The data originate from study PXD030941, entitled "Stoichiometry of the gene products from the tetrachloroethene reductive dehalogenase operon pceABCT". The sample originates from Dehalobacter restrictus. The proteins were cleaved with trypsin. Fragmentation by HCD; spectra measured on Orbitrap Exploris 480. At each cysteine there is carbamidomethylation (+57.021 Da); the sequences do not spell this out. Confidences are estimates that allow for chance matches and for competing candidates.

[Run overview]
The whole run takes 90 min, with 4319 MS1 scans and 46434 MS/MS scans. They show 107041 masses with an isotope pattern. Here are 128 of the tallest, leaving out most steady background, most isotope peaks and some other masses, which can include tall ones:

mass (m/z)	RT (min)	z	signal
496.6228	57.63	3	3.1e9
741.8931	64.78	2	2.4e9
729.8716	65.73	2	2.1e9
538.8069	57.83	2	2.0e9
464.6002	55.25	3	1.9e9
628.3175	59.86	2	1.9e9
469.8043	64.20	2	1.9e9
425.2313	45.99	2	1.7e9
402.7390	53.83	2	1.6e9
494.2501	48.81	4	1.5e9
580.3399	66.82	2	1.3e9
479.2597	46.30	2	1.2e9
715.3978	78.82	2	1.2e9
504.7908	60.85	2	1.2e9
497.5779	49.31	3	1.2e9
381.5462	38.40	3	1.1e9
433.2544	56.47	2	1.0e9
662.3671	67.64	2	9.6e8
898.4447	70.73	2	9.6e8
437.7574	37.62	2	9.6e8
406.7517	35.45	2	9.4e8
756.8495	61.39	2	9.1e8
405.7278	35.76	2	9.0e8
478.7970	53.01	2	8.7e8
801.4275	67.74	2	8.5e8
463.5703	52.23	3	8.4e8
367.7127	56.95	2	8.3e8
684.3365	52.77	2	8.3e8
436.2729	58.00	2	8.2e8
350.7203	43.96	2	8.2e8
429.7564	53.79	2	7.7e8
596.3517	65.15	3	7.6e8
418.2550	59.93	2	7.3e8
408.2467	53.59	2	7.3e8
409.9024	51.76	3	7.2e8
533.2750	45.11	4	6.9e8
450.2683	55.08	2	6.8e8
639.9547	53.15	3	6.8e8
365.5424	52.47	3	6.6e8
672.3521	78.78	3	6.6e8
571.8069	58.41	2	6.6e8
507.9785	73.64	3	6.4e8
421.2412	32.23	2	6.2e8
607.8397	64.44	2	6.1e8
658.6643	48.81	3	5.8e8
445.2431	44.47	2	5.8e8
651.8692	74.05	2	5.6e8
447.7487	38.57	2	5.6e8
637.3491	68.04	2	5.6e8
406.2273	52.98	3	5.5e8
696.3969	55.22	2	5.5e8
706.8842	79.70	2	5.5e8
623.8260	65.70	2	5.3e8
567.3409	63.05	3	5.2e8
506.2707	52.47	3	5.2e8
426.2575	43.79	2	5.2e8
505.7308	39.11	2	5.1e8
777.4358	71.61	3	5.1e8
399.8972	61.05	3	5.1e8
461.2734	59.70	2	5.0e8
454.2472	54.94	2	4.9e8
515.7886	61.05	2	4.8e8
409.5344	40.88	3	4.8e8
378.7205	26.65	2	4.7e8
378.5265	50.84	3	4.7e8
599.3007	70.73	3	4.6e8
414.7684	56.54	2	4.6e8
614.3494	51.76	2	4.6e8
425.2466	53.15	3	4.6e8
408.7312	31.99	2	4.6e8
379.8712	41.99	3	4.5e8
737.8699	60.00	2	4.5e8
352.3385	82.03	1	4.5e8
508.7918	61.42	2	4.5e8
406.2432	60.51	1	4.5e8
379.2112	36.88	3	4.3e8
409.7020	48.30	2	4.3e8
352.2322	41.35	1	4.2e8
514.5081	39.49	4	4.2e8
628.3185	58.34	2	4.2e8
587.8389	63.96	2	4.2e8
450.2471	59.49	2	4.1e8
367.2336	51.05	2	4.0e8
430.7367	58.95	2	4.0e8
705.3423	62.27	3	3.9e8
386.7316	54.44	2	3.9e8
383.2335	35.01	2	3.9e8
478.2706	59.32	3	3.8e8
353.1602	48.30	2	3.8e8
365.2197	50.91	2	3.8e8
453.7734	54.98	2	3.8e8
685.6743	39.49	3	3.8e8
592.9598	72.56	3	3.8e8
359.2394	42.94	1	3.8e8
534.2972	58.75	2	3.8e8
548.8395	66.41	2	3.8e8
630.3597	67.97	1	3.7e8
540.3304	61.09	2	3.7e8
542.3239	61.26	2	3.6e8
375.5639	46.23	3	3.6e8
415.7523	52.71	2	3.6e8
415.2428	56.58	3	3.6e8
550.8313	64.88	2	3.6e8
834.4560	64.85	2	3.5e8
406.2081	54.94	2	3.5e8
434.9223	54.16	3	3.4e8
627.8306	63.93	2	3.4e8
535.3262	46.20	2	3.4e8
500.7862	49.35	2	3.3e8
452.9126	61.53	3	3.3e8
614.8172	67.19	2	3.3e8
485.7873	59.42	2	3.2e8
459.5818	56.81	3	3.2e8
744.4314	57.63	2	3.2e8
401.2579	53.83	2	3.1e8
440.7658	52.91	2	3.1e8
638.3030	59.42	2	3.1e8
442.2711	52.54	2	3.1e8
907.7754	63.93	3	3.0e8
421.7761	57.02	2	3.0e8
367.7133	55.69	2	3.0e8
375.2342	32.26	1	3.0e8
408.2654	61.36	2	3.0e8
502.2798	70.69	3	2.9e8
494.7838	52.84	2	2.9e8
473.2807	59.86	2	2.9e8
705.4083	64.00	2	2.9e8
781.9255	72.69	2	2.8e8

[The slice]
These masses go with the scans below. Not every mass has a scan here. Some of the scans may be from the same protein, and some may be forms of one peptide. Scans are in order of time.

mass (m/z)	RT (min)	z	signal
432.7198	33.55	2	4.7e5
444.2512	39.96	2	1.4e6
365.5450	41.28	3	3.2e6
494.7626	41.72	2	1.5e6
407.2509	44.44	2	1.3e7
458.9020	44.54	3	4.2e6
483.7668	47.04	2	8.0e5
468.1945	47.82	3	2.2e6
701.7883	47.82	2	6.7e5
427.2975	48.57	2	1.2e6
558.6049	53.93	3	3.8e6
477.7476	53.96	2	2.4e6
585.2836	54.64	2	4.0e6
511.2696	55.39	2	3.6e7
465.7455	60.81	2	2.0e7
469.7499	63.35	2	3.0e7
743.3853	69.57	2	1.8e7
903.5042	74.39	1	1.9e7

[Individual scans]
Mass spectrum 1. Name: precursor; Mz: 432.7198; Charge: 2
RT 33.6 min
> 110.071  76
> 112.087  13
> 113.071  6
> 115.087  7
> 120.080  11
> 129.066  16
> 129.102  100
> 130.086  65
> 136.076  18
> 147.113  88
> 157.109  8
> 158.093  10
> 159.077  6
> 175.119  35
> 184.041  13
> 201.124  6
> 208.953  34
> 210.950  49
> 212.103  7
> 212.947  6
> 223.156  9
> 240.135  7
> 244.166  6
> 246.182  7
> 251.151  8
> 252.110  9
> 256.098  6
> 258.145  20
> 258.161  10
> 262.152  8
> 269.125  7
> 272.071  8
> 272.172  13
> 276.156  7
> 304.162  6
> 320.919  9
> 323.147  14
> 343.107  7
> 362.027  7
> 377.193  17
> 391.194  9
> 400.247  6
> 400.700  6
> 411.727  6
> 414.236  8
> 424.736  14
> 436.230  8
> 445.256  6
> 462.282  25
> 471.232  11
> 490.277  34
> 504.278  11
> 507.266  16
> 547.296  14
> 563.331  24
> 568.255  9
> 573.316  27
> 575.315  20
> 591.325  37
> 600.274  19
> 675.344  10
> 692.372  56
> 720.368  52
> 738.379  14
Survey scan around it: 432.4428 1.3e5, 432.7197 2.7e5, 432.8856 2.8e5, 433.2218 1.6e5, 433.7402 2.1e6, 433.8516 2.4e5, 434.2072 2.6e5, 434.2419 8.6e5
Suggested sequence: not identified

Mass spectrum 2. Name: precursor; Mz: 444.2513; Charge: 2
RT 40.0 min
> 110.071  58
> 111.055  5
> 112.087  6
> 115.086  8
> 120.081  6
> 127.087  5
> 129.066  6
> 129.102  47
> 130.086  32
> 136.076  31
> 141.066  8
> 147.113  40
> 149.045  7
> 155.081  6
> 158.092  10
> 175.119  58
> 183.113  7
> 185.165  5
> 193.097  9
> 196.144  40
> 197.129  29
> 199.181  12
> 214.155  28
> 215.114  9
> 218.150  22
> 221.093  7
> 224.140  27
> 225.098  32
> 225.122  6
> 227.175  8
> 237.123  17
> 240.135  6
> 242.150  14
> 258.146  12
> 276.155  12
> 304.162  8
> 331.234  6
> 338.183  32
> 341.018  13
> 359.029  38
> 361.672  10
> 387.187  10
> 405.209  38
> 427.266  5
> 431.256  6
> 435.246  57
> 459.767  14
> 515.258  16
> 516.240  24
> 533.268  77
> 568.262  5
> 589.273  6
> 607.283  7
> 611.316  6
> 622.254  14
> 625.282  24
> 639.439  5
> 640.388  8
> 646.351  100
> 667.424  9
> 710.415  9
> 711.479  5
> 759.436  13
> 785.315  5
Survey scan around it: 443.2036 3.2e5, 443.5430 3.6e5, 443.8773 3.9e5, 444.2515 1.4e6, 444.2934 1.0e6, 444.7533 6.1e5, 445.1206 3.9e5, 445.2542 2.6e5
Suggested sequence: QLIQTER
How sure: 99%
Alternatives: none
Peak identities:
> 110.071  58 "n/a"
> 111.055  5 "n/a"
> 112.087  6 "imm(R-NH3)"
> 115.086  8 "n/a"
> 120.081  6 "n/a"
> 127.087  5 "n/a"
> 129.066  6 "n/a"
> 129.102  47 "n/a"
> 130.086  32 "n/a"
> 136.076  31 "n/a"
> 141.066  8 "n/a"
> 147.113  40 "n/a"
> 149.045  7 "n/a"
> 155.081  6 "n/a"
> 158.092  10 "y1-NH3"
> 175.119  58 "y1"
> 183.113  7 "n/a"
> 185.165  5 "n/a"
> 193.097  9 "n/a"
> 196.144  40 "n/a"
> 197.129  29 "n/a"
> 199.181  12 "n/a"
> 214.155  28 "a2"
> 215.114  9 "n/a"
> 218.150  22 "n/a"
> 221.093  7 "n/a"
> 224.140  27 "b2-H2O"
> 225.098  32 "n/a"
> 225.122  6 "b2-NH3"
> 227.175  8 "n/a"
> 237.123  17 "n/a"
> 240.135  6 "n/a"
> 242.150  14 "b2"
> 258.146  12 "n/a"
> 276.155  12 "n/a"
> 304.162  8 "y2"
> 331.234  6 "n/a"
> 338.183  32 "n/a"
> 341.018  13 "n/a"
> 359.029  38 "n/a"
> 361.672  10 "n/a"
> 387.187  10 "n/a"
> 405.209  38 "y3"
> 427.266  5 "n/a"
> 431.256  6 "n/a"
> 435.246  57 "prec-H2O 2+"
> 459.767  14 "n/a"
> 515.258  16 "y4-H2O"
> 516.240  24 "y4-NH3"
> 533.268  77 "y4"
> 568.262  5 "n/a"
> 589.273  6 "n/a"
> 607.283  7 "n/a"
> 611.316  6 "n/a"
> 622.254  14 "n/a"
> 625.282  24 "n/a"
> 639.439  5 "n/a"
> 640.388  8 "n/a"
> 646.351  100 "y5"
> 667.424  9 "n/a"
> 710.415  9 "n/a"
> 711.479  5 "n/a"
> 759.436  13 "y6"
> 785.315  5 "n/a"

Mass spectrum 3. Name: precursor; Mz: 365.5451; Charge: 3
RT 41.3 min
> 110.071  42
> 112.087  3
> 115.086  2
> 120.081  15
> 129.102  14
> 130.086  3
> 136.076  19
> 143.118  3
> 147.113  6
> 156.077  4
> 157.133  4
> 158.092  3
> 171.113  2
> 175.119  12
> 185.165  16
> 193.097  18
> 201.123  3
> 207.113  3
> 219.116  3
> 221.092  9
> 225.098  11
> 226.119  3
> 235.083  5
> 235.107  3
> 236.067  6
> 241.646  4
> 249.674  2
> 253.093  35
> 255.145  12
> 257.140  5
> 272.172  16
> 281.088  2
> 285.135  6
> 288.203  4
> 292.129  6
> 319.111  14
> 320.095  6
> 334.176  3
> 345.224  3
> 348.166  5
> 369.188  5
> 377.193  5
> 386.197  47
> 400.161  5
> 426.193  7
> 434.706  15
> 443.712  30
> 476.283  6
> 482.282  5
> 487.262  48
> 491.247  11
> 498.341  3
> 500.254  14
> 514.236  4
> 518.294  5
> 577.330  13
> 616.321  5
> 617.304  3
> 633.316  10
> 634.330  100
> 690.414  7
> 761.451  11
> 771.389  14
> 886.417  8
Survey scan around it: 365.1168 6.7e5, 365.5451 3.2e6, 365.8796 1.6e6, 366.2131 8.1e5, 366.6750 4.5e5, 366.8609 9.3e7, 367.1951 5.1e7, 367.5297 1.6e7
Suggested sequence: LGYALTSNKK
How sure: 90%
Alternatives: none
Peak identities:
> 110.071  42 "n/a"
> 112.087  3 "n/a"
> 115.086  2 "n/a"
> 120.081  15 "n/a"
> 129.102  14 "y1-H2O"
> 130.086  3 "y1-NH3"
> 136.076  19 "imm(Y)"
> 143.118  3 "a2"
> 147.113  6 "y1"
> 156.077  4 "n/a"
> 157.133  4 "n/a"
> 158.092  3 "n/a"
> 171.113  2 "b2"
> 175.119  12 "n/a"
> 185.165  16 "n/a"
> 193.097  18 "n/a"
> 201.123  3 "n/a"
> 207.113  3 "n/a"
> 219.116  3 "n/a"
> 221.092  9 "n/a"
> 225.098  11 "n/a"
> 226.119  3 "n/a"
> 235.083  5 "n/a"
> 235.107  3 "n/a"
> 236.067  6 "n/a"
> 241.646  4 "n/a"
> 249.674  2 "n/a"
> 253.093  35 "n/a"
> 255.145  12 "n/a"
> 257.140  5 "n/a"
> 272.172  16 "n/a"
> 281.088  2 "n/a"
> 285.135  6 "n/a"
> 288.203  4 "n/a"
> 292.129  6 "n/a"
> 319.111  14 "n/a"
> 320.095  6 "n/a"
> 334.176  3 "b3"
> 345.224  3 "n/a"
> 348.166  5 "n/a"
> 369.188  5 "n/a"
> 377.193  5 "n/a"
> 386.197  47 "n/a"
> 400.161  5 "n/a"
> 426.193  7 "n/a"
> 434.706  15 "n/a"
> 443.712  30 "n/a"
> 476.283  6 "y4"
> 482.282  5 "n/a"
> 487.262  48 "n/a"
> 491.247  11 "n/a"
> 498.341  3 "n/a"
> 500.254  14 "n/a"
> 514.236  4 "n/a"
> 518.294  5 "b5"
> 577.330  13 "y5"
> 616.321  5 "n/a"
> 617.304  3 "n/a"
> 633.316  10 "n/a"
> 634.330  100 "n/a"
> 690.414  7 "y6"
> 761.451  11 "y7"
> 771.389  14 "n/a"
> 886.417  8 "n/a"

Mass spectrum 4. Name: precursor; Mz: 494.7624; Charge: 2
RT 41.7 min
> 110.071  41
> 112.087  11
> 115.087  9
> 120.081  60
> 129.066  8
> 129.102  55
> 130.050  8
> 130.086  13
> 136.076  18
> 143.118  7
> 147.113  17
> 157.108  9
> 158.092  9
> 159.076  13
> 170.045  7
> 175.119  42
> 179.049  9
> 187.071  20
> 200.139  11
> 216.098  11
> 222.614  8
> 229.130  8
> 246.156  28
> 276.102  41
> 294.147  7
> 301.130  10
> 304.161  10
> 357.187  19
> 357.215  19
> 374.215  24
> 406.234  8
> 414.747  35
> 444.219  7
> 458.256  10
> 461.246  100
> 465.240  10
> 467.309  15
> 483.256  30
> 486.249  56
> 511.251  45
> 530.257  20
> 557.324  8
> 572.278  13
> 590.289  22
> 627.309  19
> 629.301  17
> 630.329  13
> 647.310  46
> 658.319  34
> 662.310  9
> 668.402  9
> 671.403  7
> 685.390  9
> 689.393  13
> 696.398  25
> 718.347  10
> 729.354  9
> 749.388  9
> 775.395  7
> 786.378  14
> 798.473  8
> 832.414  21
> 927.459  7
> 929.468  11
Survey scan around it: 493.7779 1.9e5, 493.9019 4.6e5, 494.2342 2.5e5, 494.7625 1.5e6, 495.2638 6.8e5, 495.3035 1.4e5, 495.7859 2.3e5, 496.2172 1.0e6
Suggested sequence: RGIMVRPC
How sure: 99%
Alternatives: none
Peak identities:
> 110.071  41 "n/a"
> 112.087  11 "imm(R-NH3)"
> 115.087  9 "n/a"
> 120.081  60 "n/a"
> 129.066  8 "n/a"
> 129.102  55 "n/a"
> 130.050  8 "n/a"
> 130.086  13 "n/a"
> 136.076  18 "n/a"
> 143.118  7 "n/a"
> 147.113  17 "n/a"
> 157.108  9 "n/a"
> 158.092  9 "n/a"
> 159.076  13 "n/a"
> 170.045  7 "n/a"
> 175.119  42 "n/a"
> 179.049  9 "y1"
> 187.071  20 "n/a"
> 200.139  11 "n/a"
> 216.098  11 "n/a"
> 222.614  8 "n/a"
> 229.130  8 "n/a"
> 246.156  28 "n/a"
> 276.102  41 "y2"
> 294.147  7 "n/a"
> 301.130  10 "n/a"
> 304.161  10 "n/a"
> 357.187  19 "n/a"
> 357.215  19 "b6 2+"
> 374.215  24 "n/a"
> 406.234  8 "n/a"
> 414.747  35 "n/a"
> 444.219  7 "n/a"
> 458.256  10 "b4"
> 461.246  100 "n/a"
> 465.240  10 "n/a"
> 467.309  15 "n/a"
> 483.256  30 "n/a"
> 486.249  56 "prec-NH3 2+"
> 511.251  45 "n/a"
> 530.257  20 "n/a"
> 557.324  8 "b5"
> 572.278  13 "n/a"
> 590.289  22 "n/a"
> 627.309  19 "n/a"
> 629.301  17 "n/a"
> 630.329  13 "n/a"
> 647.310  46 "n/a"
> 658.319  34 "n/a"
> 662.310  9 "y5"
> 668.402  9 "n/a"
> 671.403  7 "n/a"
> 685.390  9 "n/a"
> 689.393  13 "n/a"
> 696.398  25 "b6-NH3"
> 718.347  10 "n/a"
> 729.354  9 "n/a"
> 749.388  9 "n/a"
> 775.395  7 "y6"
> 786.378  14 "n/a"
> 798.473  8 "n/a"
> 832.414  21 "y7"
> 927.459  7 "n/a"
> 929.468  11 "n/a"

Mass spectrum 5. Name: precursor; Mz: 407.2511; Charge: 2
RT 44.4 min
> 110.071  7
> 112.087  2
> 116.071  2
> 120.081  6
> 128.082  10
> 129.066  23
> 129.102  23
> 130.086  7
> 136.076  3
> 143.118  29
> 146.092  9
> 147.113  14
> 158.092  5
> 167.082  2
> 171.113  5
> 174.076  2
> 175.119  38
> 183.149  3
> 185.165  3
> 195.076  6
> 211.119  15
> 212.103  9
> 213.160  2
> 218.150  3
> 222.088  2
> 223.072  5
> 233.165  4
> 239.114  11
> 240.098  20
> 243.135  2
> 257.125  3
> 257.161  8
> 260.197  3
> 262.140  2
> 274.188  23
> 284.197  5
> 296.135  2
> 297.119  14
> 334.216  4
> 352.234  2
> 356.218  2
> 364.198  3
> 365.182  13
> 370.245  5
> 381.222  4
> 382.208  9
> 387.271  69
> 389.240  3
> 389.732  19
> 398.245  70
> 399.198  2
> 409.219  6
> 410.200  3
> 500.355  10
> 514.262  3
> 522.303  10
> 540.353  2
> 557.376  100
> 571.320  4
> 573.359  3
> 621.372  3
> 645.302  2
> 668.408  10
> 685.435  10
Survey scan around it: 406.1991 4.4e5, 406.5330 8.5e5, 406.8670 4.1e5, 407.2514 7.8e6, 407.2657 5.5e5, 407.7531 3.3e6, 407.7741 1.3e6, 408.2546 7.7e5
Suggested sequence: QQGILVR
How sure: 99%
Alternatives: none
Peak identities:
> 110.071  7 "n/a"
> 112.087  2 "imm(R-NH3)"
> 116.071  2 "n/a"
> 120.081  6 "n/a"
> 128.082  10 "n/a"
> 129.066  23 "n/a"
> 129.102  23 "n/a"
> 130.086  7 "n/a"
> 136.076  3 "n/a"
> 143.118  29 "internal GI-CO"
> 146.092  9 "n/a"
> 147.113  14 "n/a"
> 158.092  5 "y1-NH3"
> 167.082  2 "n/a"
> 171.113  5 "internal GI"
> 174.076  2 "n/a"
> 175.119  38 "y1"
> 183.149  3 "n/a"
> 185.165  3 "internal LV-CO"
> 195.076  6 "n/a"
> 211.119  15 "n/a"
> 212.103  9 "n/a"
> 213.160  2 "internal LV"
> 218.150  3 "n/a"
> 222.088  2 "n/a"
> 223.072  5 "n/a"
> 233.165  4 "n/a"
> 239.114  11 "b2-H2O"
> 240.098  20 "b2-NH3"
> 243.135  2 "n/a"
> 257.125  3 "b2"
> 257.161  8 "y2-NH3"
> 260.197  3 "n/a"
> 262.140  2 "n/a"
> 274.188  23 "y2"
> 284.197  5 "internal GIL"
> 296.135  2 "b3-H2O"
> 297.119  14 "b3-NH3"
> 334.216  4 "n/a"
> 352.234  2 "n/a"
> 356.218  2 "n/a"
> 364.198  3 "n/a"
> 365.182  13 "n/a"
> 370.245  5 "y3-NH3"
> 381.222  4 "n/a"
> 382.208  9 "n/a"
> 387.271  69 "y3"
> 389.240  3 "n/a"
> 389.732  19 "n/a"
> 398.245  70 "prec-H2O 2+"
> 399.198  2 "n/a"
> 409.219  6 "b4-H2O"
> 410.200  3 "b4-NH3"
> 500.355  10 "y4"
> 514.262  3 "n/a"
> 522.303  10 "b5-H2O"
> 540.353  2 "y5-NH3"
> 557.376  100 "y5"
> 571.320  4 "n/a"
> 573.359  3 "n/a"
> 621.372  3 "b6-H2O"
> 645.302  2 "n/a"
> 668.408  10 "y6-NH3"
> 685.435  10 "y6"

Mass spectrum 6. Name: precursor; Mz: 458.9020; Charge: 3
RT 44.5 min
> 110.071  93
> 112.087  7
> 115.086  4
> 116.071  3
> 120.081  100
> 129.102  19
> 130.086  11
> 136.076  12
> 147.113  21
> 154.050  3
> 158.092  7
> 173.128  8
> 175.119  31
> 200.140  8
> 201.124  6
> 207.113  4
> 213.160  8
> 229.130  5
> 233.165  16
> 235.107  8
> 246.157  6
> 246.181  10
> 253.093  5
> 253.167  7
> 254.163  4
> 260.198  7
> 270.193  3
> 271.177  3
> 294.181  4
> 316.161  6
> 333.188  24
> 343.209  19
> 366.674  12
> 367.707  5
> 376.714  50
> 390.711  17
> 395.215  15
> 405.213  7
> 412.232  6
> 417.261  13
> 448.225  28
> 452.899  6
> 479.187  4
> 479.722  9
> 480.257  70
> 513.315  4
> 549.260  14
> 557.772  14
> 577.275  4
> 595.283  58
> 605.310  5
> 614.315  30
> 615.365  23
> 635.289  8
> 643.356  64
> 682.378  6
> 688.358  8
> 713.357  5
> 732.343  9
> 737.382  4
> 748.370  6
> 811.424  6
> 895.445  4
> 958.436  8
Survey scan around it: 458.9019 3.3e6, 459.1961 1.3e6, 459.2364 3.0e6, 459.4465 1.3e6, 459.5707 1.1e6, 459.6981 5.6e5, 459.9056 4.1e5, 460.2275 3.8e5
Suggested sequence: FLRPEHDFSAR
How sure: 99%
Alternatives: none
Peak identities:
> 110.071  93 "imm(H)"
> 112.087  7 "imm(R-NH3)"
> 115.086  4 "n/a"
> 116.071  3 "n/a"
> 120.081  100 "imm(F)"
> 129.102  19 "n/a"
> 130.086  11 "n/a"
> 136.076  12 "n/a"
> 147.113  21 "n/a"
> 154.050  3 "n/a"
> 158.092  7 "y1-NH3"
> 173.128  8 "n/a"
> 175.119  31 "y1"
> 200.140  8 "n/a"
> 201.124  6 "n/a"
> 207.113  4 "internal FS-CO"
> 213.160  8 "n/a"
> 229.130  5 "y2-NH3"
> 233.165  16 "a2"
> 235.107  8 "internal FS"
> 246.157  6 "y2"
> 246.181  10 "n/a"
> 253.093  5 "internal HD"
> 253.167  7 "n/a"
> 254.163  4 "internal RP"
> 260.198  7 "n/a"
> 270.193  3 "internal LR"
> 271.177  3 "n/a"
> 294.181  4 "n/a"
> 316.161  6 "y3-NH3"
> 333.188  24 "y3"
> 343.209  19 "n/a"
> 366.674  12 "y6 2+"
> 367.707  5 "n/a"
> 376.714  50 "n/a"
> 390.711  17 "b6 2+"
> 395.215  15 "n/a"
> 405.213  7 "n/a"
> 412.232  6 "n/a"
> 417.261  13 "b3"
> 448.225  28 "b7 2+"
> 452.899  6 "prec-H2O 3+"
> 479.187  4 "internal PEHD"
> 479.722  9 "y8 2+"
> 480.257  70 "y4"
> 513.315  4 "n/a"
> 549.260  14 "y9-NH3 2+"
> 557.772  14 "y9 2+"
> 577.275  4 "y5-H2O"
> 595.283  58 "y5"
> 605.310  5 "y10-H2O 2+"
> 614.315  30 "y10 2+"
> 615.365  23 "a5"
> 635.289  8 "n/a"
> 643.356  64 "b5"
> 682.378  6 "n/a"
> 688.358  8 "n/a"
> 713.357  5 "n/a"
> 732.343  9 "y6"
> 737.382  4 "n/a"
> 748.370  6 "n/a"
> 811.424  6 "n/a"
> 895.445  4 "b7"
> 958.436  8 "y8"

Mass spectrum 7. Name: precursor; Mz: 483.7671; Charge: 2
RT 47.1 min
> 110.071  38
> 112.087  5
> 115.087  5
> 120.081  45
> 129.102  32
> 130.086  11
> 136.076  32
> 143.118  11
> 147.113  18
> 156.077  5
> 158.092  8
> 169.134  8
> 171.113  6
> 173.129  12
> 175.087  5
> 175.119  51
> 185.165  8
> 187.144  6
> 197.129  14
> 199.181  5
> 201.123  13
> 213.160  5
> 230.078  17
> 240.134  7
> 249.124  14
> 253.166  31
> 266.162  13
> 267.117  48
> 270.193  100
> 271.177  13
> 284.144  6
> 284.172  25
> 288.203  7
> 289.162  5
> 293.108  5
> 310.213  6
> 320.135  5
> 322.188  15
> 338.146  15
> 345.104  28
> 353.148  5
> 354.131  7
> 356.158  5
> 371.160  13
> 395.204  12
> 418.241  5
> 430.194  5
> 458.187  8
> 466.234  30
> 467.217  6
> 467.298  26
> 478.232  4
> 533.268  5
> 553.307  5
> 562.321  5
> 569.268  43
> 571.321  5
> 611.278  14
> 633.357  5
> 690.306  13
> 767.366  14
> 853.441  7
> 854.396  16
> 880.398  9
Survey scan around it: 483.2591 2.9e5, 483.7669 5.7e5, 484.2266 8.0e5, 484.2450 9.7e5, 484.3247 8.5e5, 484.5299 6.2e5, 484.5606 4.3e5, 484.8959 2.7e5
Relative to scan 3, the neutral mass is about 128.09 Da lighter. Shared peaks include that scan's b2 and y1. Shifted by that mass: scan 3's y6 to 562.321 (y5 here), y7 to 633.357 (y6 here).
Suggested sequence: LGYALTSNK
How sure: 90%
Alternatives: none
Peak identities:
> 110.071  38 "n/a"
> 112.087  5 "n/a"
> 115.087  5 "n/a"
> 120.081  45 "n/a"
> 129.102  32 "y1-H2O"
> 130.086  11 "y1-NH3"
> 136.076  32 "imm(Y)"
> 143.118  11 "a2"
> 147.113  18 "y1"
> 156.077  5 "n/a"
> 158.092  8 "n/a"
> 169.134  8 "n/a"
> 171.113  6 "b2"
> 173.129  12 "n/a"
> 175.087  5 "n/a"
> 175.119  51 "n/a"
> 185.165  8 "n/a"
> 187.144  6 "n/a"
> 197.129  14 "n/a"
> 199.181  5 "n/a"
> 201.123  13 "n/a"
> 213.160  5 "n/a"
> 230.078  17 "n/a"
> 240.134  7 "n/a"
> 249.124  14 "n/a"
> 253.166  31 "n/a"
> 266.162  13 "n/a"
> 267.117  48 "n/a"
> 270.193  100 "n/a"
> 271.177  13 "n/a"
> 284.144  6 "n/a"
> 284.172  25 "n/a"
> 288.203  7 "n/a"
> 289.162  5 "n/a"
> 293.108  5 "n/a"
> 310.213  6 "n/a"
> 320.135  5 "n/a"
> 322.188  15 "n/a"
> 338.146  15 "n/a"
> 345.104  28 "n/a"
> 353.148  5 "n/a"
> 354.131  7 "n/a"
> 356.158  5 "n/a"
> 371.160  13 "n/a"
> 395.204  12 "n/a"
> 418.241  5 "n/a"
> 430.194  5 "n/a"
> 458.187  8 "n/a"
> 466.234  30 "n/a"
> 467.217  6 "n/a"
> 467.298  26 "n/a"
> 478.232  4 "n/a"
> 533.268  5 "n/a"
> 553.307  5 "n/a"
> 562.321  5 "y5"
> 569.268  43 "n/a"
> 571.321  5 "n/a"
> 611.278  14 "n/a"
> 633.357  5 "y6"
> 690.306  13 "n/a"
> 767.366  14 "n/a"
> 853.441  7 "y8"
> 854.396  16 "n/a"
> 880.398  9 "n/a"

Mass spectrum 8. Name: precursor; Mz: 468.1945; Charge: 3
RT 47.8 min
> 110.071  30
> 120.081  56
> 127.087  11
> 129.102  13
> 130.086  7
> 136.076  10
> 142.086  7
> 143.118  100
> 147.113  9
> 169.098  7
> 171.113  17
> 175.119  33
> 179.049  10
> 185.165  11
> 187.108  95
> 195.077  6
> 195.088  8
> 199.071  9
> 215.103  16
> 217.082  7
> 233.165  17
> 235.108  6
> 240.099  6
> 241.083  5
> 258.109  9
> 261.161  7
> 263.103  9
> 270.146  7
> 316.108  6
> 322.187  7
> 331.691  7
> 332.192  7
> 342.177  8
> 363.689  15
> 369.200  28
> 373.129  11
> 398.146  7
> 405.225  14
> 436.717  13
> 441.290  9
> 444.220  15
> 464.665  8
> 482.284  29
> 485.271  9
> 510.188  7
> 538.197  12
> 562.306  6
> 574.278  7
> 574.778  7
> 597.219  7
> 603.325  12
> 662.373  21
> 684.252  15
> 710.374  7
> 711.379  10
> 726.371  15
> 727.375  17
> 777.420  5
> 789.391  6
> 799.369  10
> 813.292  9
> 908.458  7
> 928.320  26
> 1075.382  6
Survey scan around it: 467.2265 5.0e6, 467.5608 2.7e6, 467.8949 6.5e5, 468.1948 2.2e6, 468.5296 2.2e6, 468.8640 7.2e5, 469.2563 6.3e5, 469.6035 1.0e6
Suggested sequence: DVIFDESSHGHC
How sure: 99%
Alternatives: none
Peak identities:
> 110.071  30 "imm(H)"
> 120.081  56 "imm(F)"
> 127.087  11 "n/a"
> 129.102  13 "n/a"
> 130.086  7 "n/a"
> 136.076  10 "n/a"
> 142.086  7 "n/a"
> 143.118  100 "n/a"
> 147.113  9 "n/a"
> 169.098  7 "n/a"
> 171.113  17 "n/a"
> 175.119  33 "n/a"
> 179.049  10 "y1"
> 185.165  11 "n/a"
> 187.108  95 "a2"
> 195.077  6 "n/a"
> 195.088  8 "n/a"
> 199.071  9 "n/a"
> 215.103  16 "b2"
> 217.082  7 "n/a"
> 233.165  17 "n/a"
> 235.108  6 "n/a"
> 240.099  6 "n/a"
> 241.083  5 "n/a"
> 258.109  9 "n/a"
> 261.161  7 "n/a"
> 263.103  9 "n/a"
> 270.146  7 "n/a"
> 316.108  6 "y2"
> 322.187  7 "n/a"
> 331.691  7 "n/a"
> 332.192  7 "n/a"
> 342.177  8 "n/a"
> 363.689  15 "n/a"
> 369.200  28 "n/a"
> 373.129  11 "y3"
> 398.146  7 "y7-H2O 2+"
> 405.225  14 "n/a"
> 436.717  13 "n/a"
> 441.290  9 "n/a"
> 444.220  15 "n/a"
> 464.665  8 "y8 2+"
> 482.284  29 "n/a"
> 485.271  9 "n/a"
> 510.188  7 "y4"
> 538.197  12 "y9 2+"
> 562.306  6 "n/a"
> 574.278  7 "n/a"
> 574.778  7 "n/a"
> 597.219  7 "y5"
> 603.325  12 "n/a"
> 662.373  21 "n/a"
> 684.252  15 "y6"
> 710.374  7 "n/a"
> 711.379  10 "n/a"
> 726.371  15 "n/a"
> 727.375  17 "n/a"
> 777.420  5 "n/a"
> 789.391  6 "n/a"
> 799.369  10 "n/a"
> 813.292  9 "y7"
> 908.458  7 "n/a"
> 928.320  26 "y8"
> 1075.382  6 "y9"

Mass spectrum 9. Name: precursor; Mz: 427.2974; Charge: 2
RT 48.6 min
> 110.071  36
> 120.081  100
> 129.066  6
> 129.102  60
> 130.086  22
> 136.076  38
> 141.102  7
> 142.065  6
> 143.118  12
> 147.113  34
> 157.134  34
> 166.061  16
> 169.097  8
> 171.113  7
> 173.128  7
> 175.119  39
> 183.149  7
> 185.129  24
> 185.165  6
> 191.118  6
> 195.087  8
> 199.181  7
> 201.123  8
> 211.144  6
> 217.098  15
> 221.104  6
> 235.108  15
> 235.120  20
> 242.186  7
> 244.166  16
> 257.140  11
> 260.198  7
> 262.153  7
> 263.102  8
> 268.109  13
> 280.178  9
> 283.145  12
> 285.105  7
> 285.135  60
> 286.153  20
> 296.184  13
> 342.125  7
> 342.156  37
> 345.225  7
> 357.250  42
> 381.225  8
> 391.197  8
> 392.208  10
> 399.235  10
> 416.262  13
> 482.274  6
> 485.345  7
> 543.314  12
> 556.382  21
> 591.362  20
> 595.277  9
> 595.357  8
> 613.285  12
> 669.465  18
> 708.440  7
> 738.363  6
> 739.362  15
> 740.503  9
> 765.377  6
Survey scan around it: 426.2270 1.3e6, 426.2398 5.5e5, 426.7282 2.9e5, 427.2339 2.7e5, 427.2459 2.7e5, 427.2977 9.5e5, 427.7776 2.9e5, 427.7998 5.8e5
Suggested sequence: LALALKPK
How sure: 99%
Alternatives: none
Peak identities:
> 110.071  36 "n/a"
> 120.081  100 "n/a"
> 129.066  6 "n/a"
> 129.102  60 "y1-H2O"
> 130.086  22 "y1-NH3"
> 136.076  38 "n/a"
> 141.102  7 "n/a"
> 142.065  6 "n/a"
> 143.118  12 "n/a"
> 147.113  34 "y1"
> 157.134  34 "a2"
> 166.061  16 "n/a"
> 169.097  8 "n/a"
> 171.113  7 "n/a"
> 173.128  7 "n/a"
> 175.119  39 "n/a"
> 183.149  7 "n/a"
> 185.129  24 "b2"
> 185.165  6 "n/a"
> 191.118  6 "n/a"
> 195.087  8 "n/a"
> 199.181  7 "n/a"
> 201.123  8 "n/a"
> 211.144  6 "n/a"
> 217.098  15 "n/a"
> 221.104  6 "n/a"
> 235.108  15 "n/a"
> 235.120  20 "n/a"
> 242.186  7 "n/a"
> 244.166  16 "y2"
> 257.140  11 "n/a"
> 260.198  7 "n/a"
> 262.153  7 "n/a"
> 263.102  8 "n/a"
> 268.109  13 "n/a"
> 280.178  9 "n/a"
> 283.145  12 "n/a"
> 285.105  7 "n/a"
> 285.135  60 "n/a"
> 286.153  20 "n/a"
> 296.184  13 "n/a"
> 342.125  7 "n/a"
> 342.156  37 "n/a"
> 345.225  7 "n/a"
> 357.250  42 "n/a"
> 381.225  8 "n/a"
> 391.197  8 "n/a"
> 392.208  10 "n/a"
> 399.235  10 "n/a"
> 416.262  13 "n/a"
> 482.274  6 "n/a"
> 485.345  7 "y4"
> 543.314  12 "n/a"
> 556.382  21 "y5"
> 591.362  20 "n/a"
> 595.277  9 "n/a"
> 595.357  8 "n/a"
> 613.285  12 "n/a"
> 669.465  18 "y6"
> 708.440  7 "n/a"
> 738.363  6 "n/a"
> 739.362  15 "n/a"
> 740.503  9 "y7"
> 765.377  6 "n/a"

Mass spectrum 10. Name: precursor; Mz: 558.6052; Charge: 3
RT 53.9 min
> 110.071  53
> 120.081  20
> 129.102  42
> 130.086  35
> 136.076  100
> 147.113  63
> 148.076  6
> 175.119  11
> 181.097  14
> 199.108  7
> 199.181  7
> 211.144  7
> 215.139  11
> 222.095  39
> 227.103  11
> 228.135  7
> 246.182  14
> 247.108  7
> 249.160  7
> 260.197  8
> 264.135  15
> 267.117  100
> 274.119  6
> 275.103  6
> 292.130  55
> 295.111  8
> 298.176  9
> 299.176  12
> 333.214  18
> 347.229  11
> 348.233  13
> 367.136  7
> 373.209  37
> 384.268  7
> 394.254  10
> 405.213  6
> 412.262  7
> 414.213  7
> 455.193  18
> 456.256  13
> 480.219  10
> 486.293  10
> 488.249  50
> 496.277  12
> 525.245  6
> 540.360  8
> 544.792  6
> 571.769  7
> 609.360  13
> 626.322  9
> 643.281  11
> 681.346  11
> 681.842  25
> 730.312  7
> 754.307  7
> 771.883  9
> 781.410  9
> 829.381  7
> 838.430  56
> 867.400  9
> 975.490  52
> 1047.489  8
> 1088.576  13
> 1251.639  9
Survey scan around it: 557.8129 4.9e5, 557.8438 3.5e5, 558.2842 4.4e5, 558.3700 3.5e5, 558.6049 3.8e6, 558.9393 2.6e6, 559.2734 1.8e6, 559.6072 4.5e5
Suggested sequence: MYQYIHGGDIYSVK
How sure: 99%
Alternatives: none
Peak identities:
> 110.071  53 "imm(H)"
> 120.081  20 "n/a"
> 129.102  42 "y1-H2O"
> 130.086  35 "y1-NH3"
> 136.076  100 "imm(Y)"
> 147.113  63 "y1"
> 148.076  6 "n/a"
> 175.119  11 "n/a"
> 181.097  14 "n/a"
> 199.108  7 "n/a"
> 199.181  7 "n/a"
> 211.144  7 "n/a"
> 215.139  11 "n/a"
> 222.095  39 "n/a"
> 227.103  11 "n/a"
> 228.135  7 "n/a"
> 246.182  14 "y2"
> 247.108  7 "n/a"
> 249.160  7 "n/a"
> 260.197  8 "n/a"
> 264.135  15 "internal YQ-CO"
> 267.117  100 "a2"
> 274.119  6 "n/a"
> 275.103  6 "n/a"
> 292.130  55 "internal YQ"
> 295.111  8 "b2"
> 298.176  9 "n/a"
> 299.176  12 "n/a"
> 333.214  18 "y3"
> 347.229  11 "n/a"
> 348.233  13 "n/a"
> 367.136  7 "internal HGGD"
> 373.209  37 "n/a"
> 384.268  7 "n/a"
> 394.254  10 "n/a"
> 405.213  6 "internal QYI"
> 412.262  7 "n/a"
> 414.213  7 "internal YIH"
> 455.193  18 "internal YQY"
> 456.256  13 "n/a"
> 480.219  10 "n/a"
> 486.293  10 "n/a"
> 488.249  50 "y9 2+"
> 496.277  12 "y4"
> 525.245  6 "n/a"
> 540.360  8 "n/a"
> 544.792  6 "y10 2+"
> 571.769  7 "n/a"
> 609.360  13 "y5"
> 626.322  9 "y11 2+"
> 643.281  11 "n/a"
> 681.346  11 "y12-H2O 2+"
> 681.842  25 "y12-NH3 2+"
> 730.312  7 "n/a"
> 754.307  7 "n/a"
> 771.883  9 "y13 2+"
> 781.410  9 "y7"
> 829.381  7 "n/a"
> 838.430  56 "y8"
> 867.400  9 "n/a"
> 975.490  52 "y9"
> 1047.489  8 "n/a"
> 1088.576  13 "y10"
> 1251.639  9 "y11"

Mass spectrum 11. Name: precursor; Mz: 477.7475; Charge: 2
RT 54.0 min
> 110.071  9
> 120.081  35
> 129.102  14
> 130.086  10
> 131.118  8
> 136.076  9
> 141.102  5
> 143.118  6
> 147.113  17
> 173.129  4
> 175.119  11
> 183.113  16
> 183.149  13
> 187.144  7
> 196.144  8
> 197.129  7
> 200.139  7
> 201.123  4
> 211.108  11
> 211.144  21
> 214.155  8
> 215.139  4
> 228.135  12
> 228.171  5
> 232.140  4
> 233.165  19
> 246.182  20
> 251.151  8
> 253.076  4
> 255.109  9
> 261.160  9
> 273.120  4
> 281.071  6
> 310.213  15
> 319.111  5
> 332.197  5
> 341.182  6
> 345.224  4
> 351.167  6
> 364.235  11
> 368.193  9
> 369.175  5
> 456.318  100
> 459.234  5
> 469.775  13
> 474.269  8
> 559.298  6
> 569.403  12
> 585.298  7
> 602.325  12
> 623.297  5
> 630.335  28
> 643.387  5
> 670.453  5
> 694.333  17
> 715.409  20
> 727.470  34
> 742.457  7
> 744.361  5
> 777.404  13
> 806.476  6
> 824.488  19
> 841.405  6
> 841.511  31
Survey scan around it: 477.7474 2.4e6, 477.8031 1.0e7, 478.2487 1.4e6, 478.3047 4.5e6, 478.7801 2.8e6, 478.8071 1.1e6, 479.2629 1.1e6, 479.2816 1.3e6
Suggested sequence: IFAM[Oxidation]PGFR
How sure: 90%
Alternatives: none
Peak identities:
> 110.071  9 "n/a"
> 120.081  35 "imm(F)"
> 129.102  14 "n/a"
> 130.086  10 "n/a"
> 131.118  8 "n/a"
> 136.076  9 "n/a"
> 141.102  5 "n/a"
> 143.118  6 "n/a"
> 147.113  17 "n/a"
> 173.129  4 "n/a"
> 175.119  11 "y1"
> 183.113  16 "n/a"
> 183.149  13 "n/a"
> 187.144  7 "n/a"
> 196.144  8 "n/a"
> 197.129  7 "n/a"
> 200.139  7 "n/a"
> 201.123  4 "n/a"
> 211.108  11 "n/a"
> 211.144  21 "n/a"
> 214.155  8 "n/a"
> 215.139  4 "n/a"
> 228.135  12 "n/a"
> 228.171  5 "n/a"
> 232.140  4 "n/a"
> 233.165  19 "a2"
> 246.182  20 "n/a"
> 251.151  8 "n/a"
> 253.076  4 "n/a"
> 255.109  9 "n/a"
> 261.160  9 "b2"
> 273.120  4 "n/a"
> 281.071  6 "n/a"
> 310.213  15 "n/a"
> 319.111  5 "n/a"
> 332.197  5 "b3"
> 341.182  6 "n/a"
> 345.224  4 "n/a"
> 351.167  6 "n/a"
> 364.235  11 "n/a"
> 368.193  9 "n/a"
> 369.175  5 "n/a"
> 456.318  100 "n/a"
> 459.234  5 "y4-NH3"
> 469.775  13 "n/a"
> 474.269  8 "n/a"
> 559.298  6 "y5-CH4SO"
> 569.403  12 "n/a"
> 585.298  7 "n/a"
> 602.325  12 "n/a"
> 623.297  5 "y5"
> 630.335  28 "y6-CH4SO"
> 643.387  5 "n/a"
> 670.453  5 "n/a"
> 694.333  17 "y6"
> 715.409  20 "n/a"
> 727.470  34 "n/a"
> 742.457  7 "n/a"
> 744.361  5 "n/a"
> 777.404  13 "y7-CH4SO"
> 806.476  6 "n/a"
> 824.488  19 "n/a"
> 841.405  6 "y7"
> 841.511  31 "n/a"
Likely interfering peptide: INGTIPIVK (2+, m/z 477.80): 147.113 is y1, 228.135 is b2, 246.182 is y2, 456.318 is y4, 569.403 is y5, 670.453 is y6, 727.470 is y7, 841.511 is y8

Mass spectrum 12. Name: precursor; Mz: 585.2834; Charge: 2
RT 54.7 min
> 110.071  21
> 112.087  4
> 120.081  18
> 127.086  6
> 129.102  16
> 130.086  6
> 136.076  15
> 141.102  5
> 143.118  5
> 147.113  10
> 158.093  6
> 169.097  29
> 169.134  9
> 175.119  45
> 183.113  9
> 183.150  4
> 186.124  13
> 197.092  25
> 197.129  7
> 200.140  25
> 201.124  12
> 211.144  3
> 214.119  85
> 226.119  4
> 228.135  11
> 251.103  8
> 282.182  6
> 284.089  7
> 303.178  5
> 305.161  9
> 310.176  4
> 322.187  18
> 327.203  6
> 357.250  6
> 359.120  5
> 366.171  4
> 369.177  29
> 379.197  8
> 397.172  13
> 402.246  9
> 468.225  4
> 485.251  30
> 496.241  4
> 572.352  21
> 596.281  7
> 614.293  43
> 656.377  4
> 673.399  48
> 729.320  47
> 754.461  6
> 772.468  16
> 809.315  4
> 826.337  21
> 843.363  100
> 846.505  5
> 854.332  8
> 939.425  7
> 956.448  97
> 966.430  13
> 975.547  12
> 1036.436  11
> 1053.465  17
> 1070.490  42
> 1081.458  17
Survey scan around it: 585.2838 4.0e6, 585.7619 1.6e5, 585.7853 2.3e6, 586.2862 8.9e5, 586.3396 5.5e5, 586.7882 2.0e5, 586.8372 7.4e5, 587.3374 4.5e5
Suggested sequence: VNLNDEYFR
How sure: 99%
Alternatives: none
Peak identities:
> 110.071  21 "n/a"
> 112.087  4 "imm(R-NH3)"
> 120.081  18 "imm(F)"
> 127.086  6 "n/a"
> 129.102  16 "n/a"
> 130.086  6 "n/a"
> 136.076  15 "imm(Y)"
> 141.102  5 "n/a"
> 143.118  5 "n/a"
> 147.113  10 "n/a"
> 158.093  6 "y1-NH3"
> 169.097  29 "n/a"
> 169.134  9 "n/a"
> 175.119  45 "y1"
> 183.113  9 "n/a"
> 183.150  4 "n/a"
> 186.124  13 "a2"
> 197.092  25 "b2-NH3"
> 197.129  7 "n/a"
> 200.140  25 "internal NL-CO"
> 201.124  12 "n/a"
> 211.144  3 "n/a"
> 214.119  85 "b2"
> 226.119  4 "n/a"
> 228.135  11 "internal NL"
> 251.103  8 "n/a"
> 282.182  6 "n/a"
> 284.089  7 "n/a"
> 303.178  5 "n/a"
> 305.161  9 "y2-NH3"
> 310.176  4 "b3-NH3"
> 322.187  18 "y2"
> 327.203  6 "b3"
> 357.250  6 "n/a"
> 359.120  5 "internal NDE"
> 366.171  4 "n/a"
> 369.177  29 "n/a"
> 379.197  8 "n/a"
> 397.172  13 "n/a"
> 402.246  9 "n/a"
> 468.225  4 "y3-NH3"
> 485.251  30 "y3"
> 496.241  4 "n/a"
> 572.352  21 "n/a"
> 596.281  7 "y4-H2O"
> 614.293  43 "y4"
> 656.377  4 "n/a"
> 673.399  48 "n/a"
> 729.320  47 "y5"
> 754.461  6 "n/a"
> 772.468  16 "n/a"
> 809.315  4 "n/a"
> 826.337  21 "y6-NH3"
> 843.363  100 "y6"
> 846.505  5 "n/a"
> 854.332  8 "n/a"
> 939.425  7 "y7-NH3"
> 956.448  97 "y7"
> 966.430  13 "n/a"
> 975.547  12 "n/a"
> 1036.436  11 "n/a"
> 1053.465  17 "y8-NH3"
> 1070.490  42 "y8"
> 1081.458  17 "n/a"

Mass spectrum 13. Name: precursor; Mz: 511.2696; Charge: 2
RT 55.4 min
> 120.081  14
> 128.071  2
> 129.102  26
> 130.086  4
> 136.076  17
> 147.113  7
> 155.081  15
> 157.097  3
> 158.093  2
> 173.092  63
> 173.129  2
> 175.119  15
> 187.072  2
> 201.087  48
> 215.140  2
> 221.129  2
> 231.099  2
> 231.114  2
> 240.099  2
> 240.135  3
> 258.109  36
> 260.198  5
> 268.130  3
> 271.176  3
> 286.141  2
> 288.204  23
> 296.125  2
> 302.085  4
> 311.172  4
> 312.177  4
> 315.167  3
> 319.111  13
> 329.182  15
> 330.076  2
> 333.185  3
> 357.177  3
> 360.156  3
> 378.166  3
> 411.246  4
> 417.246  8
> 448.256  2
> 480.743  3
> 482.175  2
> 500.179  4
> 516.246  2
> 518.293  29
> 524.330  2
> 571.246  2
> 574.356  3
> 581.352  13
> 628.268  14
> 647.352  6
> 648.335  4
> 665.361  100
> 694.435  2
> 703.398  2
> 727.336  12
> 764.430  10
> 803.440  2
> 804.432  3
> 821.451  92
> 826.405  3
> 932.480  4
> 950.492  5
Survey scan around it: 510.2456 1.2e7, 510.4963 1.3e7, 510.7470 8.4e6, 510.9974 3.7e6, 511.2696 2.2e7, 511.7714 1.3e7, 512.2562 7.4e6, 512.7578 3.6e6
Suggested sequence: AEGVFTELR
How sure: 99%
Alternatives: none
Peak identities:
> 120.081  14 "imm(F)"
> 128.071  2 "n/a"
> 129.102  26 "internal GV-CO"
> 130.086  4 "n/a"
> 136.076  17 "n/a"
> 147.113  7 "n/a"
> 155.081  15 "n/a"
> 157.097  3 "internal GV"
> 158.093  2 "y1-NH3"
> 173.092  63 "a2"
> 173.129  2 "n/a"
> 175.119  15 "y1"
> 187.072  2 "internal EG"
> 201.087  48 "b2"
> 215.140  2 "n/a"
> 221.129  2 "n/a"
> 231.099  2 "internal TE"
> 231.114  2 "n/a"
> 240.099  2 "b3-H2O"
> 240.135  3 "n/a"
> 258.109  36 "b3"
> 260.198  5 "n/a"
> 268.130  3 "internal EGV-H2O"
> 271.176  3 "y2-NH3"
> 286.141  2 "internal EGV"
> 288.204  23 "y2"
> 296.125  2 "n/a"
> 302.085  4 "n/a"
> 311.172  4 "n/a"
> 312.177  4 "n/a"
> 315.167  3 "n/a"
> 319.111  13 "n/a"
> 329.182  15 "a4"
> 330.076  2 "n/a"
> 333.185  3 "y5 2+"
> 357.177  3 "b4"
> 360.156  3 "internal FTE-H2O"
> 378.166  3 "internal FTE"
> 411.246  4 "n/a"
> 417.246  8 "y3"
> 448.256  2 "n/a"
> 480.743  3 "n/a"
> 482.175  2 "n/a"
> 500.179  4 "n/a"
> 516.246  2 "n/a"
> 518.293  29 "y4"
> 524.330  2 "n/a"
> 571.246  2 "n/a"
> 574.356  3 "n/a"
> 581.352  13 "n/a"
> 628.268  14 "n/a"
> 647.352  6 "y5-H2O"
> 648.335  4 "y5-NH3"
> 665.361  100 "y5"
> 694.435  2 "n/a"
> 703.398  2 "n/a"
> 727.336  12 "n/a"
> 764.430  10 "y6"
> 803.440  2 "y7-H2O"
> 804.432  3 "y7-NH3"
> 821.451  92 "y7"
> 826.405  3 "n/a"
> 932.480  4 "y8-H2O"
> 950.492  5 "y8"

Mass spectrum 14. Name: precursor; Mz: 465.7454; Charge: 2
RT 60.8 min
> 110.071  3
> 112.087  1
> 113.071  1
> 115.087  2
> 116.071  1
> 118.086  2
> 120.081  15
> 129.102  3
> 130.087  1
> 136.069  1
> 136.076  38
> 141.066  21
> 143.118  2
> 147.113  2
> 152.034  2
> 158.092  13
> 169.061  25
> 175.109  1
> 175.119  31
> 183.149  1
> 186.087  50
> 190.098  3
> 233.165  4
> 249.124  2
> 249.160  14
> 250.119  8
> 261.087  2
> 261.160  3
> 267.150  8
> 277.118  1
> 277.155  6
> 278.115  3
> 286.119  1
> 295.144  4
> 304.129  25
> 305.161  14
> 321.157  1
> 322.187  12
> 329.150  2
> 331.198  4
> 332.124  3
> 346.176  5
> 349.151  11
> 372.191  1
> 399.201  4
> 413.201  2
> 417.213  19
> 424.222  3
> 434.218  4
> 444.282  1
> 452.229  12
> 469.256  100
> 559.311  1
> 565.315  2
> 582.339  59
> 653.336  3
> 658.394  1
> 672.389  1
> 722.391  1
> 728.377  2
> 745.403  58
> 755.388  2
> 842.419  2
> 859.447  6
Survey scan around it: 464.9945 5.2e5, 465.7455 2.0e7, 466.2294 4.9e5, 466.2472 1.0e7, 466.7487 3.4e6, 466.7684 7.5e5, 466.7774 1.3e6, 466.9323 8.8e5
Suggested sequence: ANYIFFR
How sure: 99%
Alternatives: none
Peak identities:
> 110.071  3 "n/a"
> 112.087  1 "imm(R-NH3)"
> 113.071  1 "n/a"
> 115.087  2 "n/a"
> 116.071  1 "n/a"
> 118.086  2 "n/a"
> 120.081  15 "imm(F)"
> 129.102  3 "n/a"
> 130.087  1 "n/a"
> 136.069  1 "n/a"
> 136.076  38 "imm(Y)"
> 141.066  21 "n/a"
> 143.118  2 "n/a"
> 147.113  2 "n/a"
> 152.034  2 "n/a"
> 158.092  13 "a2"
> 169.061  25 "b2-NH3"
> 175.109  1 "n/a"
> 175.119  31 "y1"
> 183.149  1 "n/a"
> 186.087  50 "b2"
> 190.098  3 "n/a"
> 233.165  4 "internal IF-CO"
> 249.124  2 "n/a"
> 249.160  14 "internal YI-CO"
> 250.119  8 "internal NY-CO"
> 261.087  2 "n/a"
> 261.160  3 "internal IF"
> 267.150  8 "internal FF-CO"
> 277.118  1 "n/a"
> 277.155  6 "internal YI"
> 278.115  3 "internal NY"
> 286.119  1 "n/a"
> 295.144  4 "internal FF"
> 304.129  25 "n/a"
> 305.161  14 "y2-NH3"
> 321.157  1 "a3"
> 322.187  12 "y2"
> 329.150  2 "n/a"
> 331.198  4 "n/a"
> 332.124  3 "b3-NH3"
> 346.176  5 "n/a"
> 349.151  11 "b3"
> 372.191  1 "n/a"
> 399.201  4 "n/a"
> 413.201  2 "n/a"
> 417.213  19 "n/a"
> 424.222  3 "internal YIF"
> 434.218  4 "n/a"
> 444.282  1 "n/a"
> 452.229  12 "y3-NH3"
> 469.256  100 "y3"
> 559.311  1 "n/a"
> 565.315  2 "y4-NH3"
> 582.339  59 "y4"
> 653.336  3 "n/a"
> 658.394  1 "n/a"
> 672.389  1 "n/a"
> 722.391  1 "n/a"
> 728.377  2 "y5-NH3"
> 745.403  58 "y5"
> 755.388  2 "n/a"
> 842.419  2 "y6-NH3"
> 859.447  6 "y6"

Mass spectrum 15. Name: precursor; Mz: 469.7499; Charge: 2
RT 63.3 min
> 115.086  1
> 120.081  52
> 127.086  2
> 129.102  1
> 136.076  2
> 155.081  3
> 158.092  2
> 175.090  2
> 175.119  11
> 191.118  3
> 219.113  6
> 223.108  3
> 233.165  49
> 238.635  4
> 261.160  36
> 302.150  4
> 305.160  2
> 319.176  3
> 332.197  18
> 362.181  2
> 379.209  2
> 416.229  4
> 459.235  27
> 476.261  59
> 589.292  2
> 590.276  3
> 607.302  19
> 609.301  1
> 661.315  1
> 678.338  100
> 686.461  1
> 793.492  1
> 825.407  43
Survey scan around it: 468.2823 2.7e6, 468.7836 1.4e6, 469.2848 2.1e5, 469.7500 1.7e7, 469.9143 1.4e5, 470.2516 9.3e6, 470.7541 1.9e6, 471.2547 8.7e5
Compared with scan 11, this peptide measures about 16.00 Da lighter. Shared peaks include that scan's b2, b3 and y1. Moved by the same mass: that scan's y5 to 607.302, y6 to 678.338, y7 to 825.407.
Suggested sequence: IFAMPGFR
How sure: 99%
Alternatives: none
Peak identities:
> 115.086  1 "n/a"
> 120.081  52 "imm(F)"
> 127.086  2 "internal PG-CO"
> 129.102  1 "n/a"
> 136.076  2 "n/a"
> 155.081  3 "internal PG"
> 158.092  2 "y1-NH3"
> 175.090  2 "n/a"
> 175.119  11 "y1"
> 191.118  3 "internal FA-CO"
> 219.113  6 "internal FA"
> 223.108  3 "n/a"
> 233.165  49 "a2"
> 238.635  4 "y4 2+"
> 261.160  36 "b2"
> 302.150  4 "internal PGF"
> 305.160  2 "y2-NH3"
> 319.176  3 "n/a"
> 332.197  18 "b3"
> 362.181  2 "y3-NH3"
> 379.209  2 "y3"
> 416.229  4 "n/a"
> 459.235  27 "y4-NH3"
> 476.261  59 "y4"
> 589.292  2 "n/a"
> 590.276  3 "y5-NH3"
> 607.302  19 "y5"
> 609.301  1 "n/a"
> 661.315  1 "y6-NH3"
> 678.338  100 "y6"
> 686.461  1 "n/a"
> 793.492  1 "n/a"
> 825.407  43 "y7"

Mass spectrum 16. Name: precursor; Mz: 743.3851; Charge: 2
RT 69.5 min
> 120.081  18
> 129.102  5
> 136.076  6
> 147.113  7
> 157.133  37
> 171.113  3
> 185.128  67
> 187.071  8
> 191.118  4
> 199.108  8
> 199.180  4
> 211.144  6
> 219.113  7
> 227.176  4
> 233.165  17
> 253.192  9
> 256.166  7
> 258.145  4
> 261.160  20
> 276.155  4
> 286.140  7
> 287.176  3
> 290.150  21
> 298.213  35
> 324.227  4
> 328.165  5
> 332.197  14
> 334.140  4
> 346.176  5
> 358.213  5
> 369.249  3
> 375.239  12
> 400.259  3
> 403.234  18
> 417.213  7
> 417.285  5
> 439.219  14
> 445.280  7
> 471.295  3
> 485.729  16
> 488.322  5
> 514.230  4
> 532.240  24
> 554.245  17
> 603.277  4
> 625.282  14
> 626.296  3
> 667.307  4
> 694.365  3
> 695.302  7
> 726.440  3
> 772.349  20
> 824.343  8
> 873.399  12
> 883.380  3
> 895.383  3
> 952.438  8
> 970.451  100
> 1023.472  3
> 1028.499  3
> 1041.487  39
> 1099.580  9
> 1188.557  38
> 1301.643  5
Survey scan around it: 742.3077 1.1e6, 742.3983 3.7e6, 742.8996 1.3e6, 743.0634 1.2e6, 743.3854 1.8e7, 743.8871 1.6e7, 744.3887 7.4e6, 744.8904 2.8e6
Suggested sequence: ALIFAPTFADYEK
How sure: 99%
Alternatives: none
Peak identities:
> 120.081  18 "imm(F)"
> 129.102  5 "y1-H2O"
> 136.076  6 "imm(Y)"
> 147.113  7 "y1"
> 157.133  37 "a2"
> 171.113  3 "internal PT-CO"
> 185.128  67 "b2"
> 187.071  8 "internal AD"
> 191.118  4 "internal FA-CO"
> 199.108  8 "internal PT"
> 199.180  4 "internal LI-CO"
> 211.144  6 "n/a"
> 219.113  7 "internal FA"
> 227.176  4 "internal LI"
> 233.165  17 "internal IF-CO"
> 253.192  9 "n/a"
> 256.166  7 "n/a"
> 258.145  4 "y2-H2O"
> 261.160  20 "internal IF"
> 276.155  4 "y2"
> 286.140  7 "n/a"
> 287.176  3 "n/a"
> 290.150  21 "n/a"
> 298.213  35 "b3"
> 324.227  4 "n/a"
> 328.165  5 "internal PTF-H2O"
> 332.197  14 "internal IFA"
> 334.140  4 "internal FAD"
> 346.176  5 "internal PTF"
> 358.213  5 "n/a"
> 369.249  3 "n/a"
> 375.239  12 "n/a"
> 400.259  3 "n/a"
> 403.234  18 "n/a"
> 417.213  7 "internal FAPT"
> 417.285  5 "a4"
> 439.219  14 "y3"
> 445.280  7 "b4"
> 471.295  3 "n/a"
> 485.729  16 "y8 2+"
> 488.322  5 "n/a"
> 514.230  4 "n/a"
> 532.240  24 "internal PTFAD"
> 554.245  17 "y4"
> 603.277  4 "n/a"
> 625.282  14 "y5"
> 626.296  3 "n/a"
> 667.307  4 "n/a"
> 694.365  3 "n/a"
> 695.302  7 "internal PTFADY"
> 726.440  3 "n/a"
> 772.349  20 "y6"
> 824.343  8 "n/a"
> 873.399  12 "y7"
> 883.380  3 "n/a"
> 895.383  3 "n/a"
> 952.438  8 "y8-H2O"
> 970.451  100 "y8"
> 1023.472  3 "y9-H2O"
> 1028.499  3 "n/a"
> 1041.487  39 "y9"
> 1099.580  9 "n/a"
> 1188.557  38 "y10"
> 1301.643  5 "y11"

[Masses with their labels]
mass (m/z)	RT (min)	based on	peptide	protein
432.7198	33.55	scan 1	no label	-
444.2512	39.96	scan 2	QLIQTER	threonine-phosphate decarboxylase (A0A857DJI5)
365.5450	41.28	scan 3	LGYALTSNKK	threonine-phosphate decarboxylase (A0A857DJI5)
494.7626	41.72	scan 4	RGIMVRPC	threonine-phosphate decarboxylase (A0A857DJI5)
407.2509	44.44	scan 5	QQGILVR	hisC
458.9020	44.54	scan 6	FLRPEHDFSAR	threonine-phosphate decarboxylase (A0A857DJI5)
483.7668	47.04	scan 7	LGYALTSNK	threonine-phosphate decarboxylase (A0A857DJI5)
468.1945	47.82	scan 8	DVIFDESSHGHC	threonine-phosphate decarboxylase (A0A857DJI5)
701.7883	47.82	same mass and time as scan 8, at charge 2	DVIFDESSHGHC	threonine-phosphate decarboxylase (A0A857DJI5)
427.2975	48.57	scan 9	LALALKPK	threonine-phosphate decarboxylase (A0A857DJI5)
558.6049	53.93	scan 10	MYQYIHGGDIYSVK	threonine-phosphate decarboxylase (A0A857DJI5)
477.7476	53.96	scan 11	IFAM[Oxidation]PGFR	threonine-phosphate decarboxylase (A0A857DJI5)
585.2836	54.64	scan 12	VNLNDEYFR	threonine-phosphate decarboxylase (A0A857DJI5)
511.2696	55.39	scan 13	AEGVFTELR	hisC
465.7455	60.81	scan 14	ANYIFFR	threonine-phosphate decarboxylase (A0A857DJI5)
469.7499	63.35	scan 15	IFAMPGFR	threonine-phosphate decarboxylase (A0A857DJI5)
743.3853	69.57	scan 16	ALIFAPTFADYEK	threonine-phosphate decarboxylase (A0A857DJI5)
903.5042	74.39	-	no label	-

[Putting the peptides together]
- Scans 2, 3, 4, 6, 7, 8, 9, 10, 11, 12, 14, 15 and 16: 12 peptides of threonine-phosphate decarboxylase (GQ588_08405, A0A857DJI5). These scans cover residues 1-14, 88-95, 97-109, 122-132, 215-232, 269-275, 294-300, 313-320, 324-332 and 350-361 of its 361 residues.
- Scans 5 and 13: 2 peptides of Histidinol-phosphate aminotransferase (hisC, A0A857DL32). These scans cover residues 339-354 of its 387 residues.